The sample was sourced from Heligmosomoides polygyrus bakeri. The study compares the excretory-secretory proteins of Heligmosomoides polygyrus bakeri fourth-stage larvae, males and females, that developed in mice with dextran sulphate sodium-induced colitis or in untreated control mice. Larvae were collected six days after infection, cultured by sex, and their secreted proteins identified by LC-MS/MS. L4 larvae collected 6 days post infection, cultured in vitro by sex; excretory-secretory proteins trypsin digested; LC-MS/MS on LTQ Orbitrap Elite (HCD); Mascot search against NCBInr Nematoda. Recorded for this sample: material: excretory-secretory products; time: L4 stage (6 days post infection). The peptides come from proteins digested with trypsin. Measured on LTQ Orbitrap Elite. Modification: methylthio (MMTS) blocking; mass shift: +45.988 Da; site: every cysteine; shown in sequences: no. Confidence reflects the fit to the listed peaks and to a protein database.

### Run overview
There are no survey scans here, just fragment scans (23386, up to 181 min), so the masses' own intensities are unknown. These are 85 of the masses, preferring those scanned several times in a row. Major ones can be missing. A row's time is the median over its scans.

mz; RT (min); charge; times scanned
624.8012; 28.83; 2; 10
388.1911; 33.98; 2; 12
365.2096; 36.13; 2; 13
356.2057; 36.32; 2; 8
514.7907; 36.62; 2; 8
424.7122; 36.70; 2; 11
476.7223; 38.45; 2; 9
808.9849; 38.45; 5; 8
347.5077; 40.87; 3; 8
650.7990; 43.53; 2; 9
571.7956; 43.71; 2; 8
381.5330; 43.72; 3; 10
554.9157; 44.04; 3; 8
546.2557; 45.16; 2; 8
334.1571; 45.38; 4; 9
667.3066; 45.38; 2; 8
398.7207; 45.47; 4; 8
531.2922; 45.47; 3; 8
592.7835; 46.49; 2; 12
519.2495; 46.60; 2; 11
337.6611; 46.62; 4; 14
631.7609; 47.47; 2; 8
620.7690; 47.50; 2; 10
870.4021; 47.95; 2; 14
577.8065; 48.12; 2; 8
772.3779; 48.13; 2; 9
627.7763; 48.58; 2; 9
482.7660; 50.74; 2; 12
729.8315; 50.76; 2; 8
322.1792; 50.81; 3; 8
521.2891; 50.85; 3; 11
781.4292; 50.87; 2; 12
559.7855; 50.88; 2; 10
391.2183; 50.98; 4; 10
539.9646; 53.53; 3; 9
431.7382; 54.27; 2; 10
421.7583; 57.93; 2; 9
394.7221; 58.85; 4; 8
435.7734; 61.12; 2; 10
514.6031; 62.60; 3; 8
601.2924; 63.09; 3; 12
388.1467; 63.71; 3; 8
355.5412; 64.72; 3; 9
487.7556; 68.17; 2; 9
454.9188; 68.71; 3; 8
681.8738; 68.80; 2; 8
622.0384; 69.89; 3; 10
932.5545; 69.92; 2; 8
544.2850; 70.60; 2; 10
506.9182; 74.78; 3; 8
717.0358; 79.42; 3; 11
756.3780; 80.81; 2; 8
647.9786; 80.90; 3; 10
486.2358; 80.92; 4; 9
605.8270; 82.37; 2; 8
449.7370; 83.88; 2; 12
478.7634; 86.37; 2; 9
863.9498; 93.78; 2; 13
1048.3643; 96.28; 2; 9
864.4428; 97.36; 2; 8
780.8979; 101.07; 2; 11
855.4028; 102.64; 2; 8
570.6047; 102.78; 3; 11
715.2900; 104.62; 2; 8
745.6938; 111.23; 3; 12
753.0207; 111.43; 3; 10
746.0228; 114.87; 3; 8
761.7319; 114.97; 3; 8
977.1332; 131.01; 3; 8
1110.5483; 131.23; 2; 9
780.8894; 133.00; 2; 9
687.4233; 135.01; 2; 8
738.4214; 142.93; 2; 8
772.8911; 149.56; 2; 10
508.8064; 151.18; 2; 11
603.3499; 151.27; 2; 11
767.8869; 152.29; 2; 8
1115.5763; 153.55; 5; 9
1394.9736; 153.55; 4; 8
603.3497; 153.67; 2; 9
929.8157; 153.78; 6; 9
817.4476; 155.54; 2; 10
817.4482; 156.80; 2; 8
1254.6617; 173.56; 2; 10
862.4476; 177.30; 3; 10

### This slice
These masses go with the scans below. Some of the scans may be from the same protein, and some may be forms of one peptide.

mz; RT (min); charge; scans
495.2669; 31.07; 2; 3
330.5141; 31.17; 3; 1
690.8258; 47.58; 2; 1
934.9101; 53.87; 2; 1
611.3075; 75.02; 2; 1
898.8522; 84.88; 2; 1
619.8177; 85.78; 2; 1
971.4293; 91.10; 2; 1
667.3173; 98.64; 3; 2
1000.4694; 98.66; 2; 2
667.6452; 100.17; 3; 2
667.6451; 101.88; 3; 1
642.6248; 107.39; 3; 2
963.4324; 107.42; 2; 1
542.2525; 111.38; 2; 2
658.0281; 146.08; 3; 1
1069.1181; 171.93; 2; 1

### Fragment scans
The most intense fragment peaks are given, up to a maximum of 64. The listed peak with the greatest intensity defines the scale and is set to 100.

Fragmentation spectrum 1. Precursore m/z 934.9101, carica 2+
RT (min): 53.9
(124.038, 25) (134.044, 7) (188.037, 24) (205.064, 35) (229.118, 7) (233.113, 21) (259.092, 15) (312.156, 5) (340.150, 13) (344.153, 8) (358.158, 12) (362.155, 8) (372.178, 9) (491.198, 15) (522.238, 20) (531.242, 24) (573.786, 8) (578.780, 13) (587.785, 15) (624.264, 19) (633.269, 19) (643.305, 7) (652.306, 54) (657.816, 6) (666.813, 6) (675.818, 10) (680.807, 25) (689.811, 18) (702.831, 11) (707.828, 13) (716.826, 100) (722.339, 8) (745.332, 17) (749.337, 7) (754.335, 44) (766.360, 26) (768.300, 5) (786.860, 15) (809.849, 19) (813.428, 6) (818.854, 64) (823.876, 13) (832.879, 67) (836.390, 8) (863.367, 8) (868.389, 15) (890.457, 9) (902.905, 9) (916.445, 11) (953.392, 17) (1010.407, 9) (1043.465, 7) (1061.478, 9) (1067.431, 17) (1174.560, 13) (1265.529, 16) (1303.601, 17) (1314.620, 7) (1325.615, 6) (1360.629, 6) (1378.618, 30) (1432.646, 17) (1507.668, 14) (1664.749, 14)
What it could be: {"GM[Oxidation]PGGGASHGGAGGPTIEEVD": 0.99}
Source protein: Heat shock protein 70 (HPBE_LOCUS9589, A0A183FPM9)
Peak assignments: 134.04 (y1), 205.06 (b2), 229.12 (internal-EV), 233.11 (y2), 259.09 (internal-EE), 340.15 (internal-EEV-H2O), 358.16 (internal-EEV), 362.16 (y3), 372.18 (internal-IEE), 491.20 (y4), 624.26 (b16-H2O++), 633.27 (b16++), 680.81 (b17-H2O++), 689.81 (b17++), 745.33 (b18-H2O++), 754.34 (b18++), 809.85 (b19-H2O++), 818.85 (b19++), 823.88 (y19-H2O++), 832.88 (y19++), 868.39 (b20++), 902.91 (precursor-CH4SO++), 953.39 (b12), 1010.41 (b13), 1067.43 (b14), 1265.53 (b16), 1314.62 (b17-CH4SO), 1378.62 (b17), 1507.67 (b18), 1664.75 (y19)

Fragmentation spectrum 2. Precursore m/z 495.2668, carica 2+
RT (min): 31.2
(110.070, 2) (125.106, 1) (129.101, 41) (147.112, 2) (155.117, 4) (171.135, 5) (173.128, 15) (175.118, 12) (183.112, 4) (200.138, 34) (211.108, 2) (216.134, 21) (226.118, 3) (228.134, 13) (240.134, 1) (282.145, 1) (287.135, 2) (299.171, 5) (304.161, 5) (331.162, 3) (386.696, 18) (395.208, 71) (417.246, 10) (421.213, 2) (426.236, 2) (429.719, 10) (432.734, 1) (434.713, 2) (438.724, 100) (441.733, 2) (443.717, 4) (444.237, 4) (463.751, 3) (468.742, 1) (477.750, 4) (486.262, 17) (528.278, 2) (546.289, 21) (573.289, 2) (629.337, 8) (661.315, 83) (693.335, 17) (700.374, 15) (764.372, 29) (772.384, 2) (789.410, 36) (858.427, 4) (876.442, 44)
What it could be: {"LSKDEIER": 0.99}
Source protein: Heat shock protein 70 (HPBE_LOCUS9589, A0A183FPM9)
Peak assignments: 173.13 (a2), 175.12 (y1), 183.11 (b2-H2O), 216.13 (internal-SK), 287.14 (y2-NH3), 304.16 (y2), 331.16 (y5++), 386.70 (y6-NH3++), 395.21 (y6++), 417.25 (y3), 426.24 (b4-H2O), 429.72 (y7-H2O++), 438.72 (y7++), 486.26 (precursor-H2O++), 528.28 (y4-H2O), 546.29 (y4), 573.29 (b5), 661.32 (y5), 772.38 (y6-NH3), 789.41 (y6), 858.43 (y7-H2O), 876.44 (y7)

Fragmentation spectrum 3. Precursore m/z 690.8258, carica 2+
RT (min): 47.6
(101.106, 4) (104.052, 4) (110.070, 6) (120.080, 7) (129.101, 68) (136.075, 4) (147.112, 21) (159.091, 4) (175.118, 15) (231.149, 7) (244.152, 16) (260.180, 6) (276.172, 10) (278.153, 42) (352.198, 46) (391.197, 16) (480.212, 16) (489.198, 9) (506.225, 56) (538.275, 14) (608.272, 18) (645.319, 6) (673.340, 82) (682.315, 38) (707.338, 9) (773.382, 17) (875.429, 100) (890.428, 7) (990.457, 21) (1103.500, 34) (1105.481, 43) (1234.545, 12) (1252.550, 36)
What it could be: {"KFDDPAVQSDMK": 0.99}
Source protein: Heat shock protein 70 (HPBE_LOCUS9589, A0A183FPM9)
Peak assignments: 101.11 (a1), 104.05 (M immonium), 120.08 (F immonium), 129.10 (y1-H2O), 147.11 (y1), 276.17 (b2), 278.15 (y2), 391.20 (b3), 480.21 (y4), 489.20 (b4-NH3), 506.23 (b4), 608.27 (y5), 682.32 (precursor-NH3++), 707.34 (y6), 773.38 (b7), 875.43 (y8), 990.46 (y9), 1103.50 (b10), 1105.48 (y10), 1234.55 (b11), 1252.55 (y11)

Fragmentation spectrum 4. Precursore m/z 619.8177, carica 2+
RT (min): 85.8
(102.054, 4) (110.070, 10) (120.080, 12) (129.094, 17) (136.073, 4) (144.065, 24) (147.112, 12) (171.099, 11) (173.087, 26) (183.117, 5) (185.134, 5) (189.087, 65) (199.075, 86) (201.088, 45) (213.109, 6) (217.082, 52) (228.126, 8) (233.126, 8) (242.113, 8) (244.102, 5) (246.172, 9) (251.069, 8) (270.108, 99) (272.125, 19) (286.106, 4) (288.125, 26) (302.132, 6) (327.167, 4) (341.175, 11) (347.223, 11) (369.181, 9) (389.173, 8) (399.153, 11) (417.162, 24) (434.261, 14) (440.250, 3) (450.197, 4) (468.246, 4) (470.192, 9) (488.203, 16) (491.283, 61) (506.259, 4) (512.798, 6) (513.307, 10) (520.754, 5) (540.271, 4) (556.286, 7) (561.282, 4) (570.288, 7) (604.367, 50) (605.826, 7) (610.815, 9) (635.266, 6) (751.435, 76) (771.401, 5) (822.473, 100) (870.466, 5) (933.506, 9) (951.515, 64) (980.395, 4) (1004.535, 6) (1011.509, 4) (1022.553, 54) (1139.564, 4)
What it could be: {"DTAEAFLGSTVK": 0.99}
Source protein: Heat shock protein 70 (HPBE_LOCUS9589, A0A183FPM9)
Peak assignments: 102.05 (E immonium), 120.08 (F immonium), 147.11 (y1), 189.09 (a2), 201.09 (internal-AE), 217.08 (b2), 270.11 (b3-H2O), 272.13 (internal-AEA), 399.15 (b4-H2O), 417.16 (b4), 434.26 (y4), 470.19 (b5-H2O), 488.20 (b5), 491.28 (y5), 604.37 (y6), 610.82 (precursor-H2O++), 635.27 (b6), 751.44 (y7), 822.47 (y8), 933.51 (y9-H2O), 951.52 (y9), 1004.54 (y10-H2O), 1022.55 (y10)

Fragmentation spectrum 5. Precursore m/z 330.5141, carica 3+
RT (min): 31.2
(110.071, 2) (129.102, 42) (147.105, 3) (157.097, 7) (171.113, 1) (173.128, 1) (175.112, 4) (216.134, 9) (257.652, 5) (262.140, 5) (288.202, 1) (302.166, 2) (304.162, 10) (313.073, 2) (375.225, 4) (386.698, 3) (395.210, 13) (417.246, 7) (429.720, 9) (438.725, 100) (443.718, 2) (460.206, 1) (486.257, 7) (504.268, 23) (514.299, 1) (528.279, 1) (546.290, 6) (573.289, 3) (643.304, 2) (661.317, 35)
Same neutral mass as scan 2, in a different charge state and at about the same time. Recurring here: that scan's b5, y2, y3, y4, y5, y6++ and y7++.
What it could be: {"LSKDEIER": 0.99}
Source protein: Heat shock protein 70 (HPBE_LOCUS9589, A0A183FPM9)
Peak assignments: 173.13 (a2), 216.13 (internal-SK), 304.16 (y2), 386.70 (y6-NH3++), 395.21 (y6++), 417.25 (y3), 429.72 (y7-H2O++), 438.73 (y7++), 460.21 (internal-SKDE), 486.26 (internal-KDEI), 528.28 (y4-H2O), 546.29 (y4), 573.29 (b5), 643.30 (y5-H2O), 661.32 (y5)

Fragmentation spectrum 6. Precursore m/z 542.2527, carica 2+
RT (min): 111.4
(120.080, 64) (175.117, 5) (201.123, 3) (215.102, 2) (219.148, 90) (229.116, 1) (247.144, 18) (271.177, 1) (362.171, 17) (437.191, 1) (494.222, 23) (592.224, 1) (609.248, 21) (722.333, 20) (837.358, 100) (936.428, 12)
What it could be: {"FVDLVGCER": 0.99}
Source protein: Oncosphere protein (HPBE_LOCUS290, A0A183F2E3)
Peak assignments: 120.08 (F immonium), 175.12 (y1), 201.12 (internal-DL-CO), 215.10 (internal-VD), 219.15 (a2), 229.12 (internal-DL), 247.14 (b2), 362.17 (b3), 592.22 (y5-NH3), 609.25 (y5), 722.33 (y6), 837.36 (y7), 936.43 (y8)

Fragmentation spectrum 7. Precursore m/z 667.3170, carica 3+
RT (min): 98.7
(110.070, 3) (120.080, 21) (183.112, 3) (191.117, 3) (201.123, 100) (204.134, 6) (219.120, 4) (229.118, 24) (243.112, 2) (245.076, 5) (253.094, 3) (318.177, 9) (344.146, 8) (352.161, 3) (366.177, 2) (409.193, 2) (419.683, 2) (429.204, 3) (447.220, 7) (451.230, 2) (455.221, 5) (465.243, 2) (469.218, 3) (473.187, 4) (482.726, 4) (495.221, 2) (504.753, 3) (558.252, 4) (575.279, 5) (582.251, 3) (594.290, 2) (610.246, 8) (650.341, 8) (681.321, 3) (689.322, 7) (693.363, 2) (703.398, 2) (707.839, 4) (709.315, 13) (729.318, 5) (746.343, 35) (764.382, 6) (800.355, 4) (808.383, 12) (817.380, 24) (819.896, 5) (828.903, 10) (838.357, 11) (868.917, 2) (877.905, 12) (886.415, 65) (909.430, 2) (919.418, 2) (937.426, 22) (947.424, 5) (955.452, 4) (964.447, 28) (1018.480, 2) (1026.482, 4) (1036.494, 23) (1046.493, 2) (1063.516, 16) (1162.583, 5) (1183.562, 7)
What it could be: {"DLDEIDHVVFAGNQENGK": 0.99}
Source protein: Oncosphere protein (HPBE_LOCUS290, A0A183F2E3)
Peak assignments: 110.07 (H immonium), 120.08 (F immonium), 201.12 (a2), 204.13 (y2), 229.12 (b2), 245.08 (internal-DE), 253.09 (internal-DH), 318.18 (y3), 344.15 (b3), 352.16 (internal-DHV), 366.18 (internal-IDH), 409.19 (y8++), 419.68 (b7++), 429.20 (y4-H2O), 447.22 (y4), 451.23 (internal-DHVV), 465.24 (internal-IDHV), 469.22 (b8++), 473.19 (b4), 482.73 (y9++), 495.22 (internal-EIDH), 558.25 (y5-NH3), 575.28 (y5), 689.32 (y6), 707.84 (y13++), 729.32 (y7-NH3), 746.34 (y7), 764.38 (y14++), 800.36 (y8-NH3), 817.38 (y8), 819.90 (y15-H2O++), 828.90 (y15++), 838.36 (b7), 877.91 (y16-NH3++), 886.42 (y16++), 909.43 (a8), 919.42 (b8-H2O), 937.43 (b8), 947.42 (y9-NH3), 964.45 (y9), 1018.48 (b9-H2O), 1036.49 (b9), 1046.49 (y10-NH3), 1063.52 (y10), 1162.58 (y11), 1183.56 (b10)

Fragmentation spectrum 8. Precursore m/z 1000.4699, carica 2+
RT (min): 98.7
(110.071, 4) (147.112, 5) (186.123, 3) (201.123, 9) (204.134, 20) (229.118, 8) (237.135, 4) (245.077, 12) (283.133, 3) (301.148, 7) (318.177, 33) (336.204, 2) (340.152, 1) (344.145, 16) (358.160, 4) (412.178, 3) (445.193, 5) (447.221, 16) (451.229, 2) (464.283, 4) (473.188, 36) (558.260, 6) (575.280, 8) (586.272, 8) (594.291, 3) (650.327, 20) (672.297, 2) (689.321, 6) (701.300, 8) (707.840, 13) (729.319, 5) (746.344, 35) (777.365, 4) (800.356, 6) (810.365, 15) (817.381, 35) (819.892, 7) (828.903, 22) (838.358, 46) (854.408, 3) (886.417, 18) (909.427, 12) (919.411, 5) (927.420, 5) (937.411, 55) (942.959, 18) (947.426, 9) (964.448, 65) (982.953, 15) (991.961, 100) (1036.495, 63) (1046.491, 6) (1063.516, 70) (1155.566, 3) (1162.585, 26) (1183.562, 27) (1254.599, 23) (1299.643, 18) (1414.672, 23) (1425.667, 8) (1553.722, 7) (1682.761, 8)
Same neutral mass as scan 7, in a different charge state and at about the same time. The peaks in common include that scan's y7, y8, y9, y10, y11, y13++, y15++ and y16++.
What it could be: {"DLDEIDHVVFAGNQENGK": 0.99}
Source protein: Oncosphere protein (HPBE_LOCUS290, A0A183F2E3)
Peak assignments: 110.07 (H immonium), 147.11 (y1), 186.12 (y2-H2O), 201.12 (a2), 204.13 (y2), 229.12 (b2), 237.14 (internal-HV), 245.08 (internal-DE), 301.15 (y3-NH3), 318.18 (y3), 336.20 (internal-HVV), 340.15 (internal-LDE-H2O), 344.15 (b3), 358.16 (internal-LDE), 445.19 (a4), 447.22 (y4), 451.23 (internal-DHVV), 473.19 (b4), 575.28 (y5), 586.27 (b5), 650.33 (y12++), 672.30 (y6-NH3), 689.32 (y6), 701.30 (b6), 707.84 (y13++), 729.32 (y7-NH3), 746.34 (y7), 777.37 (b14++), 800.36 (y8-NH3), 810.37 (a7), 817.38 (y8), 819.89 (y15-H2O++), 828.90 (y15++), 838.36 (b7), 886.42 (y16++), 919.41 (b8-H2O), 927.42 (b17++), 942.96 (y17++), 947.43 (y9-NH3), 964.45 (y9), 991.96 (precursor-NH3++), 1036.50 (b9), 1046.49 (y10-NH3), 1063.52 (y10), 1155.57 (a10), 1162.59 (y11), 1183.56 (b10), 1254.60 (b11), 1299.64 (y12), 1414.67 (y13), 1425.67 (b13), 1553.72 (b14), 1682.76 (b15)

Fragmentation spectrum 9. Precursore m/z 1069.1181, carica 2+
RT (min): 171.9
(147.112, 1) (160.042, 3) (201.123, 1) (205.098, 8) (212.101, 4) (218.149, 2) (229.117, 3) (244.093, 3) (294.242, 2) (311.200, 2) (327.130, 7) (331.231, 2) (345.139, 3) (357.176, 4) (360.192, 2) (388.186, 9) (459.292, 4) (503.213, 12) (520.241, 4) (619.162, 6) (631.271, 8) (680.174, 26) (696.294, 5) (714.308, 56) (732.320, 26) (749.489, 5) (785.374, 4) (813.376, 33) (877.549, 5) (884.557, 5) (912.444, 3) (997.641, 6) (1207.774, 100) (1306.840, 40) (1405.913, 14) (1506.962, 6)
What it could be: {"[Gln->pyro-Glu]-QYLDQTVVPILLQALGALAK": 0.99}
Source protein: Dosage compensation protein dpy-30 (HPBE_LOCUS14061, A0A183FZA6)
Peak assignments: 147.11 (y1), 201.12 (y2-NH3), 218.15 (y2), 229.12 (internal-LD), 244.09 (internal-DQ), 327.13 (internal-DQT-H2O), 331.23 (y3), 345.14 (internal-DQT), 357.18 (internal-LDQ), 360.19 (a3), 388.19 (b3), 459.29 (y5), 503.21 (b4), 520.24 (internal-YLDQ), 631.27 (b5), 714.31 (b6-H2O), 732.32 (b6), 813.38 (b7-H2O), 884.56 (y9), 912.44 (b8-H2O), 997.64 (y10), 1207.77 (y12), 1306.84 (y13), 1405.91 (y14), 1506.96 (y15)

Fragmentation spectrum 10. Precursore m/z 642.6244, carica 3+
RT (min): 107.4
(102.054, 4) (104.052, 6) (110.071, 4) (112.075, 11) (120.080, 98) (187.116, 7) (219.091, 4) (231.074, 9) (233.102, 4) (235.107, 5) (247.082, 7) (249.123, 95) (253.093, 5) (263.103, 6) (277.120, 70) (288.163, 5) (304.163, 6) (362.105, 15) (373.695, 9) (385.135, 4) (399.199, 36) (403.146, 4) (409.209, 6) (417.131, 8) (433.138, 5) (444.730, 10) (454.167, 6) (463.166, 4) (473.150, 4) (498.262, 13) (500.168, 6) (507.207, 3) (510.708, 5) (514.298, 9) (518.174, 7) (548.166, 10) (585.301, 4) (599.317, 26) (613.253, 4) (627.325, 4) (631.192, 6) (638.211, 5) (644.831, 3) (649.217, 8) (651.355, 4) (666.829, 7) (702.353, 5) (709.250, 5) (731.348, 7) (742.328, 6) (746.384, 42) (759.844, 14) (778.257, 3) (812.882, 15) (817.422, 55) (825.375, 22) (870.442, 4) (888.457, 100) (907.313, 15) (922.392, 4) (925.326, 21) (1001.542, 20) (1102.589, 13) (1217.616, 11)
What it could be: {"FEMDDADTIAAFTVHDK": 0.99}
Source protein: Oncosphere protein (HPBE_LOCUS290, A0A183F2E3)
Peak assignments: 102.05 (E immonium), 104.05 (M immonium), 110.07 (H immonium), 120.08 (F immonium), 249.12 (a2), 253.09 (internal-HD), 277.12 (b2), 373.70 (y6++), 399.20 (y3), 403.15 (internal-DADT), 409.21 (y7++), 433.14 (internal-MDDA), 444.73 (y8++), 498.26 (y4), 599.32 (y5), 638.21 (b5), 644.83 (y12++), 709.25 (b6), 746.38 (y6), 817.42 (y7), 825.38 (y15++), 870.44 (y8-H2O), 888.46 (y8), 907.31 (b8-H2O), 925.33 (b8), 1001.54 (y9), 1102.59 (y10), 1217.62 (y11)

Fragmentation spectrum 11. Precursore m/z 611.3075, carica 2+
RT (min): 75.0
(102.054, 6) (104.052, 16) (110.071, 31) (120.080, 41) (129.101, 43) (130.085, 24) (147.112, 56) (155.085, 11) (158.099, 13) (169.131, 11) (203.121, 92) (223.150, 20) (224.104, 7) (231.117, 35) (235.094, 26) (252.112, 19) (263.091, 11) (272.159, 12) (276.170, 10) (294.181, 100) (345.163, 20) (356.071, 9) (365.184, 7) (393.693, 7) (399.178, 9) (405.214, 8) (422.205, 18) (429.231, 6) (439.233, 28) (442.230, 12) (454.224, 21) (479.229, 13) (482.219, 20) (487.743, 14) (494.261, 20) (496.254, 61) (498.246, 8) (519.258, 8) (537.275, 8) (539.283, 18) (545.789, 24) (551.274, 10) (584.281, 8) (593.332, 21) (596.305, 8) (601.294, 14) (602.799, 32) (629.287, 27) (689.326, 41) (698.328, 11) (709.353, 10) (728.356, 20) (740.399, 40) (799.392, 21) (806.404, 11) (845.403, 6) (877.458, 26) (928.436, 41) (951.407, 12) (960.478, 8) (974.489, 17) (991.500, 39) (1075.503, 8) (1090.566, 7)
What it could be: {"MVNHFVAEFK": 0.99}
Source protein: Heat shock protein 70 (HPBE_LOCUS9589, A0A183FPM9)
Peak assignments: 102.05 (E immonium), 104.05 (M immonium), 110.07 (H immonium), 120.08 (F immonium), 129.10 (y1-H2O), 130.09 (y1-NH3), 147.11 (y1), 203.12 (a2), 231.12 (b2), 276.17 (y2-H2O), 294.18 (y2), 345.16 (b3), 399.18 (internal-NHF), 405.21 (y3-H2O), 439.23 (y7++), 454.22 (a4), 482.22 (b4), 487.74 (y8-NH3++), 494.26 (y4), 496.25 (y8++), 498.25 (internal-VNHF), 537.28 (y9-NH3++), 545.79 (y9++), 593.33 (y5), 601.29 (a5), 602.80 (precursor-NH3++), 629.29 (b5), 728.36 (b6), 740.40 (y6), 799.39 (b7), 877.46 (y7), 928.44 (b8), 991.50 (y8), 1075.50 (b9), 1090.57 (y9)

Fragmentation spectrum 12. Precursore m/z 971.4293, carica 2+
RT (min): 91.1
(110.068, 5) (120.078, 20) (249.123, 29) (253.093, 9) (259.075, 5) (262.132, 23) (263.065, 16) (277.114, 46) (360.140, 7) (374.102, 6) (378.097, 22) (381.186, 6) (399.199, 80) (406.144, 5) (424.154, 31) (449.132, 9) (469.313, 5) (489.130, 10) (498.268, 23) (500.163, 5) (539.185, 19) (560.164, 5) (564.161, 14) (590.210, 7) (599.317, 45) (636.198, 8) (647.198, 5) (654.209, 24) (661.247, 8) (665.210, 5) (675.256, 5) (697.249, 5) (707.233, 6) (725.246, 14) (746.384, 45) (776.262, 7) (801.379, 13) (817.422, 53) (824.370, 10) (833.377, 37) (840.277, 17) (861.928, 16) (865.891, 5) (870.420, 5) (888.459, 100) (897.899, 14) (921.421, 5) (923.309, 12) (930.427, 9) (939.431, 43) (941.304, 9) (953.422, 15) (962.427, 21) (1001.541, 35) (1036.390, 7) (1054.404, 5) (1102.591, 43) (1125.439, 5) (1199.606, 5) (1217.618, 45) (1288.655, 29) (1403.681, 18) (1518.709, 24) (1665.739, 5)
Compared with scan 10, this peptide measures about 15.99 Da heavier. Recurring here: that scan's y4, y5, y6, y7, y8, y9, y10 and y11. Moved by the same mass, divided by the ion's charge: scan 10's b5 to 654.21, b6 to 725.25, y15++ to 833.38.
What it could be: {"FEM[Oxidation]DDADTIAAFTVHDK": 0.99}
Source protein: Oncosphere protein (HPBE_LOCUS290, A0A183F2E3)
Peak assignments: 249.12 (a2), 253.09 (internal-HD), 378.10 (internal-M[Oxidation]DD), 381.19 (y3-H2O), 399.20 (y3), 406.14 (b3-H2O), 424.15 (b3), 449.13 (internal-M[Oxidation]DDA), 498.27 (y4), 539.19 (b4), 590.21 (b5-CH4SO), 599.32 (y5), 636.20 (b5-H2O), 654.21 (b5), 661.25 (b6-CH4SO), 697.25 (a6), 707.23 (b6-H2O), 725.25 (b6), 746.38 (y6), 801.38 (y15-CH4SO++), 817.42 (y7), 824.37 (y15-H2O++), 833.38 (y15++), 840.28 (b7), 888.46 (y8), 897.90 (y16++), 923.31 (b8-H2O), 939.43 (precursor-CH4SO++), 962.43 (precursor-H2O++), 1001.54 (y9), 1036.39 (b9-H2O), 1054.40 (b9), 1102.59 (y10), 1125.44 (b10), 1199.61 (y11-H2O), 1217.62 (y11), 1288.66 (y12), 1403.68 (y13), 1518.71 (y14), 1665.74 (y15)

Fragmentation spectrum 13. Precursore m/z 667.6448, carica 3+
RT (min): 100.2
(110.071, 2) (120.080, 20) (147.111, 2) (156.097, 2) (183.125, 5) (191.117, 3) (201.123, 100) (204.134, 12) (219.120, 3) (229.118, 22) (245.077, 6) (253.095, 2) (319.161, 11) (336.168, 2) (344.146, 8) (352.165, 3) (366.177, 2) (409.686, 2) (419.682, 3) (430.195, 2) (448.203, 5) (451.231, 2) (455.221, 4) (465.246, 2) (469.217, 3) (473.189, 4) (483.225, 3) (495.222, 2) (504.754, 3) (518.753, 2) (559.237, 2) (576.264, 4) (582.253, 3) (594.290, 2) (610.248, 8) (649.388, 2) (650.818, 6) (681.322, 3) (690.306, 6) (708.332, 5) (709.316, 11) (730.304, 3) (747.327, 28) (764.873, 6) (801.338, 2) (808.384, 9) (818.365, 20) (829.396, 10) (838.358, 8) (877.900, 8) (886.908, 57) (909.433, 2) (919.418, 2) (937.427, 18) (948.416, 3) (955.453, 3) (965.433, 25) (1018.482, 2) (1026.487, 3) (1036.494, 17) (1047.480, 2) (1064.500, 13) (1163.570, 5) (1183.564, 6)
Against scan 7, this peptide measures about 0.98 Da heavier. The peaks in common include that scan's b4, b7, b7++, b8, b8++, b9, b10 and y2. Moved by the same mass: that scan's y3 to 319.16, y4 to 448.20, y5 to 576.26, y6 to 690.31, y7 to 747.33.
What it could be: {"DLDEIDHVVFAGNQEN[Deamidated]GK": 0.99}
Source protein: Oncosphere protein (HPBE_LOCUS290, A0A183F2E3)
Peak assignments: 110.07 (H immonium), 120.08 (F immonium), 147.11 (y1), 201.12 (a2), 204.13 (y2), 229.12 (b2), 245.08 (internal-DE), 253.10 (internal-DH), 319.16 (y3), 344.15 (b3), 352.17 (internal-DHV), 366.18 (internal-IDH), 409.69 (y8++), 419.68 (b7++), 430.20 (y4-H2O), 448.20 (y4), 451.23 (internal-DHVV), 465.25 (internal-IDHV), 469.22 (b8++), 473.19 (b4), 483.23 (y9++), 495.22 (internal-EIDH), 518.75 (b9++), 559.24 (y5-NH3), 576.26 (y5), 650.82 (y12++), 690.31 (y6), 708.33 (y13++), 730.30 (y7-NH3), 747.33 (y7), 764.87 (y14++), 801.34 (y8-NH3), 818.37 (y8), 829.40 (y15++), 838.36 (b7), 877.90 (y16-H2O++), 886.91 (y16++), 909.43 (a8), 919.42 (b8-H2O), 937.43 (b8), 965.43 (y9), 1018.48 (b9-H2O), 1036.49 (b9), 1047.48 (y10-NH3), 1064.50 (y10), 1163.57 (y11), 1183.56 (b10)

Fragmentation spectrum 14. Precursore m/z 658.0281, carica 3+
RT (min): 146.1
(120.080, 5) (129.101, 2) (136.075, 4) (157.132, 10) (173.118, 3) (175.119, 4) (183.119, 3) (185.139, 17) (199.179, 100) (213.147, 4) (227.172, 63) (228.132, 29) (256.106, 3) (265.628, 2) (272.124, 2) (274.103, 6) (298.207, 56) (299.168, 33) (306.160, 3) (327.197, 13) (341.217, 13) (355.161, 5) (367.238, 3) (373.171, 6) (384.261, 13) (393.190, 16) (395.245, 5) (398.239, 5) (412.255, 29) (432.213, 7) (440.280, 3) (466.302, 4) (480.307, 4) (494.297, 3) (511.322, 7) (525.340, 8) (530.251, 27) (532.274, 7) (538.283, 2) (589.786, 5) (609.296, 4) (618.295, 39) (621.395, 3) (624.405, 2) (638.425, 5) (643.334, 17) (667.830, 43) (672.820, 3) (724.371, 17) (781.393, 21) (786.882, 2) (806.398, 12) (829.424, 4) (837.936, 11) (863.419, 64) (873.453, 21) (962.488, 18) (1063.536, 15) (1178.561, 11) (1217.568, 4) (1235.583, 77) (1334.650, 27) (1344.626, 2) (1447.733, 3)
What it could be: {"LIALNLVGDTVGYIHSMR": 0.99}
Source protein: Adenylosuccinate synthetase (HPBE_LOCUS15483, A0A3P8B7T8)
Peak assignments: 136.08 (Y immonium), 175.12 (y1), 199.18 (a2), 265.63 (y4++), 272.12 (internal-VGD), 274.10 (internal-GDT), 306.16 (y2), 341.22 (internal-LNL), 373.17 (internal-VGDT), 393.19 (y3), 412.26 (internal-IALN), 432.21 (y7++), 525.34 (b5), 530.25 (y4), 532.27 (y9++), 589.79 (y10++), 609.30 (y11-H2O++), 618.30 (y11++), 621.40 (b6-NH3), 638.43 (b6), 643.33 (y5), 667.83 (y12++), 724.37 (y13++), 781.39 (y14++), 806.40 (y6), 829.42 (y15-NH3++), 837.94 (y15++), 863.42 (y7), 873.45 (y16++), 962.49 (y8), 1063.54 (y9), 1178.56 (y10), 1217.57 (y11-H2O), 1235.58 (y11), 1334.65 (y12), 1447.73 (y13)

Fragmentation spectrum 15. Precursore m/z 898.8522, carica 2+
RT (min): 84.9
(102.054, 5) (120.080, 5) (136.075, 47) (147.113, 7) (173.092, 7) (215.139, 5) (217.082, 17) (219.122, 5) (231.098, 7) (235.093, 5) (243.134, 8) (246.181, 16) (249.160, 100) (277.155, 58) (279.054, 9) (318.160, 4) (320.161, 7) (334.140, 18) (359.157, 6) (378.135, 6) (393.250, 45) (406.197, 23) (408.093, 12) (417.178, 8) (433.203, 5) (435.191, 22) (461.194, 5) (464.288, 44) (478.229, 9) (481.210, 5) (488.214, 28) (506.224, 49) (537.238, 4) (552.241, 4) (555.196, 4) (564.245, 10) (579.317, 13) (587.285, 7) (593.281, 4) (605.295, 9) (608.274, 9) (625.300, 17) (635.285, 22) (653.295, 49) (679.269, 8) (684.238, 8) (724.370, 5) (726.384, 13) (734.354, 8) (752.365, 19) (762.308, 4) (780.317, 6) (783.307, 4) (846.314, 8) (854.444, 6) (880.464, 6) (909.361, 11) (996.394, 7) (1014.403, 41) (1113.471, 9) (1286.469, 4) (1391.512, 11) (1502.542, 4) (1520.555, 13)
What it could be: {"YLECEVPAHEEDTES": 0.99}
Source protein: Oncosphere protein (HPBE_LOCUS290, A0A183F2E3)
Peak assignments: 102.05 (E immonium), 136.08 (Y immonium), 217.08 (y2-H2O), 235.09 (y2), 249.16 (a2), 277.16 (b2), 406.20 (b3), 408.09 (internal-ECE), 555.20 (b4), 564.25 (internal-PAHEE), 679.27 (internal-PAHEED), 684.24 (b5), 783.31 (b6), 846.31 (y7), 996.39 (y9-H2O), 1014.40 (y9), 1113.47 (y10), 1391.51 (y12), 1502.54 (y13-H2O), 1520.56 (y13)

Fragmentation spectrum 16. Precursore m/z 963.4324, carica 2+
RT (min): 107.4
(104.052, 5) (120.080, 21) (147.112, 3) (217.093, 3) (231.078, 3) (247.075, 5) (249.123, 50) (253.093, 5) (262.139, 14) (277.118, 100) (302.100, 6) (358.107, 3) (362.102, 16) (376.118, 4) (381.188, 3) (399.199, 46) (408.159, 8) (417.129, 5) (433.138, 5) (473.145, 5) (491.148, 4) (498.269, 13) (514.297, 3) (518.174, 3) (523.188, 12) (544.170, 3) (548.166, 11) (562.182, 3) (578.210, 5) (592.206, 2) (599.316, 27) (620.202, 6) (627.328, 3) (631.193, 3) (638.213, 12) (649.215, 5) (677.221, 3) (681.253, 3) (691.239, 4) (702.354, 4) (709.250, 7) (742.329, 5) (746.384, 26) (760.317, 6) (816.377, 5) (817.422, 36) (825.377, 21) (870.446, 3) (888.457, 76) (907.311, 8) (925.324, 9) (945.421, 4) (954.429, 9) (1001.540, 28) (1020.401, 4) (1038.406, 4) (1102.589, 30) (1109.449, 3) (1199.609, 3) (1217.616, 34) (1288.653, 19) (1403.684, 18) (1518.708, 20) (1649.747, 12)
The same neutral mass as scan 10, in a different charge state and at about the same time. Recurring here: that scan's y5, y6, y7, y8, y9, y10, y11 and y15++.
What it could be: {"FEMDDADTIAAFTVHDK": 0.99}
Source protein: Oncosphere protein (HPBE_LOCUS290, A0A183F2E3)
Peak assignments: 104.05 (M immonium), 120.08 (F immonium), 147.11 (y1), 247.08 (internal-MD), 249.12 (a2), 253.09 (internal-HD), 262.14 (y2), 277.12 (b2), 302.10 (internal-DDA), 358.11 (internal-EMD-H2O), 362.10 (internal-MDD), 376.12 (internal-EMD), 381.19 (y3-H2O), 399.20 (y3), 408.16 (b3), 433.14 (internal-MDDA), 491.15 (internal-EMDD), 498.27 (y4), 523.19 (b4), 599.32 (y5), 620.20 (b5-H2O), 638.21 (b5), 681.25 (a6), 691.24 (b6-H2O), 709.25 (b6), 746.38 (y6), 816.38 (y15-H2O++), 817.42 (y7), 825.38 (y15++), 870.45 (y8-H2O), 888.46 (y8), 907.31 (b8-H2O), 925.32 (b8), 954.43 (precursor-H2O++), 1001.54 (y9), 1020.40 (b9-H2O), 1038.41 (b9), 1102.59 (y10), 1109.45 (b10), 1199.61 (y11-H2O), 1217.62 (y11), 1288.65 (y12), 1403.68 (y13), 1518.71 (y14), 1649.75 (y15)

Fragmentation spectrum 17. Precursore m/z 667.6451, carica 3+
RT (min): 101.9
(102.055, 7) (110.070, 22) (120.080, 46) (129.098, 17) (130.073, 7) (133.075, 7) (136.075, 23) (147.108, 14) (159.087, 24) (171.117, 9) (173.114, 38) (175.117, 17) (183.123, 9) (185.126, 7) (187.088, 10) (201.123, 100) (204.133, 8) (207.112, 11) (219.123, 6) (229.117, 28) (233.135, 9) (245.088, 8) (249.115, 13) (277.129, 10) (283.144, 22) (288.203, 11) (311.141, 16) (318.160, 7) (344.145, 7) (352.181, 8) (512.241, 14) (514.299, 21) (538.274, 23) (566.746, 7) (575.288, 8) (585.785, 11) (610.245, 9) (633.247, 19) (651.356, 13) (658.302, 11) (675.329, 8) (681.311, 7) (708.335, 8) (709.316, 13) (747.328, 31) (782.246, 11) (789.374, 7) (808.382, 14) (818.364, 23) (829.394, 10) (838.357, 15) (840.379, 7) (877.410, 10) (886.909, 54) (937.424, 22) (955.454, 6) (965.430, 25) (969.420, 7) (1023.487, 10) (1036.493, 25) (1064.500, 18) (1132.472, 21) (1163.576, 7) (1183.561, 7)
What it could be: {"DLDEIDHVVFAGNQEN[Deamidated]GK": 0.50, "DLDEIDHVVFAGN[Deamidated]QENGK": 0.35, "DLDEIDHVVFAGNQ[Deamidated]ENGK": 0.10}
The site of the modification is ambiguous.
Source protein: Oncosphere protein (HPBE_LOCUS290, A0A183F2E3)
Peak assignments (top candidate): 102.06 (E immonium), 110.07 (H immonium), 120.08 (F immonium), 201.12 (a2), 204.13 (y2), 229.12 (b2), 344.15 (b3), 708.34 (y13++), 747.33 (y7), 818.36 (y8), 829.39 (y15++), 838.36 (b7), 886.91 (y16++), 937.42 (b8), 965.43 (y9), 1036.49 (b9), 1064.50 (y10), 1163.58 (y11), 1183.56 (b10)

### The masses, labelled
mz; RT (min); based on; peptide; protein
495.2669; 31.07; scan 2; LSKDEIER; Heat shock protein 70 (A0A183FPM9)
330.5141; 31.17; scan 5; LSKDEIER; Heat shock protein 70 (A0A183FPM9)
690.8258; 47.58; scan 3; KFDDPAVQSDMK; Heat shock protein 70 (A0A183FPM9)
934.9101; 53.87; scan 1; GM[Oxidation]PGGGASHGGAGGPTIEEVD; Heat shock protein 70 (A0A183FPM9)
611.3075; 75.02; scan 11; MVNHFVAEFK; Heat shock protein 70 (A0A183FPM9)
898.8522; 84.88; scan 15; YLECEVPAHEEDTES; Oncosphere protein (A0A183F2E3)
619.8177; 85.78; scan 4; DTAEAFLGSTVK; Heat shock protein 70 (A0A183FPM9)
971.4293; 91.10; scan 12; FEM[Oxidation]DDADTIAAFTVHDK; Oncosphere protein (A0A183F2E3)
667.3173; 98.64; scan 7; DLDEIDHVVFAGNQENGK; Oncosphere protein (A0A183F2E3)
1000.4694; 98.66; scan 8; DLDEIDHVVFAGNQENGK; Oncosphere protein (A0A183F2E3)
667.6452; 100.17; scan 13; DLDEIDHVVFAGNQEN[Deamidated]GK; Oncosphere protein (A0A183F2E3)
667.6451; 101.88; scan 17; DLDEIDHVVFAGNQEN[Deamidated]GK (site uncertain); Oncosphere protein (A0A183F2E3)
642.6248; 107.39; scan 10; FEMDDADTIAAFTVHDK; Oncosphere protein (A0A183F2E3)
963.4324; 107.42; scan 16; FEMDDADTIAAFTVHDK; Oncosphere protein (A0A183F2E3)
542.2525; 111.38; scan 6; FVDLVGCER; Oncosphere protein (A0A183F2E3)
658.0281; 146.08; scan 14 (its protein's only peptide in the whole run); LIALNLVGDTVGYIHSMR; Adenylosuccinate synthetase (A0A3P8B7T8) (rests on one peptide)
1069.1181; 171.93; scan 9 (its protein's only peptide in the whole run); [Gln->pyro-Glu]-QYLDQTVVPILLQALGALAK; Dosage compensation protein dpy-30 (A0A183FZA6) (rests on one peptide)

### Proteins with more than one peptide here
- Scans 1, 2, 3, 4, 5 and 11: 5 peptides of Heat shock protein 70 (HPBE_LOCUS9589, A0A183FPM9). These scans cover residues 77-88, 130-141, 238-247, 511-518 and 623-643 of its 643 residues.
- Scans 6, 7, 8, 10, 12, 13, 15, 16 and 17: 4 peptides of Oncosphere protein (HPBE_LOCUS290, A0A183F2E3). These scans cover residues 20-28, 52-86 and 114-128 of its 128 residues.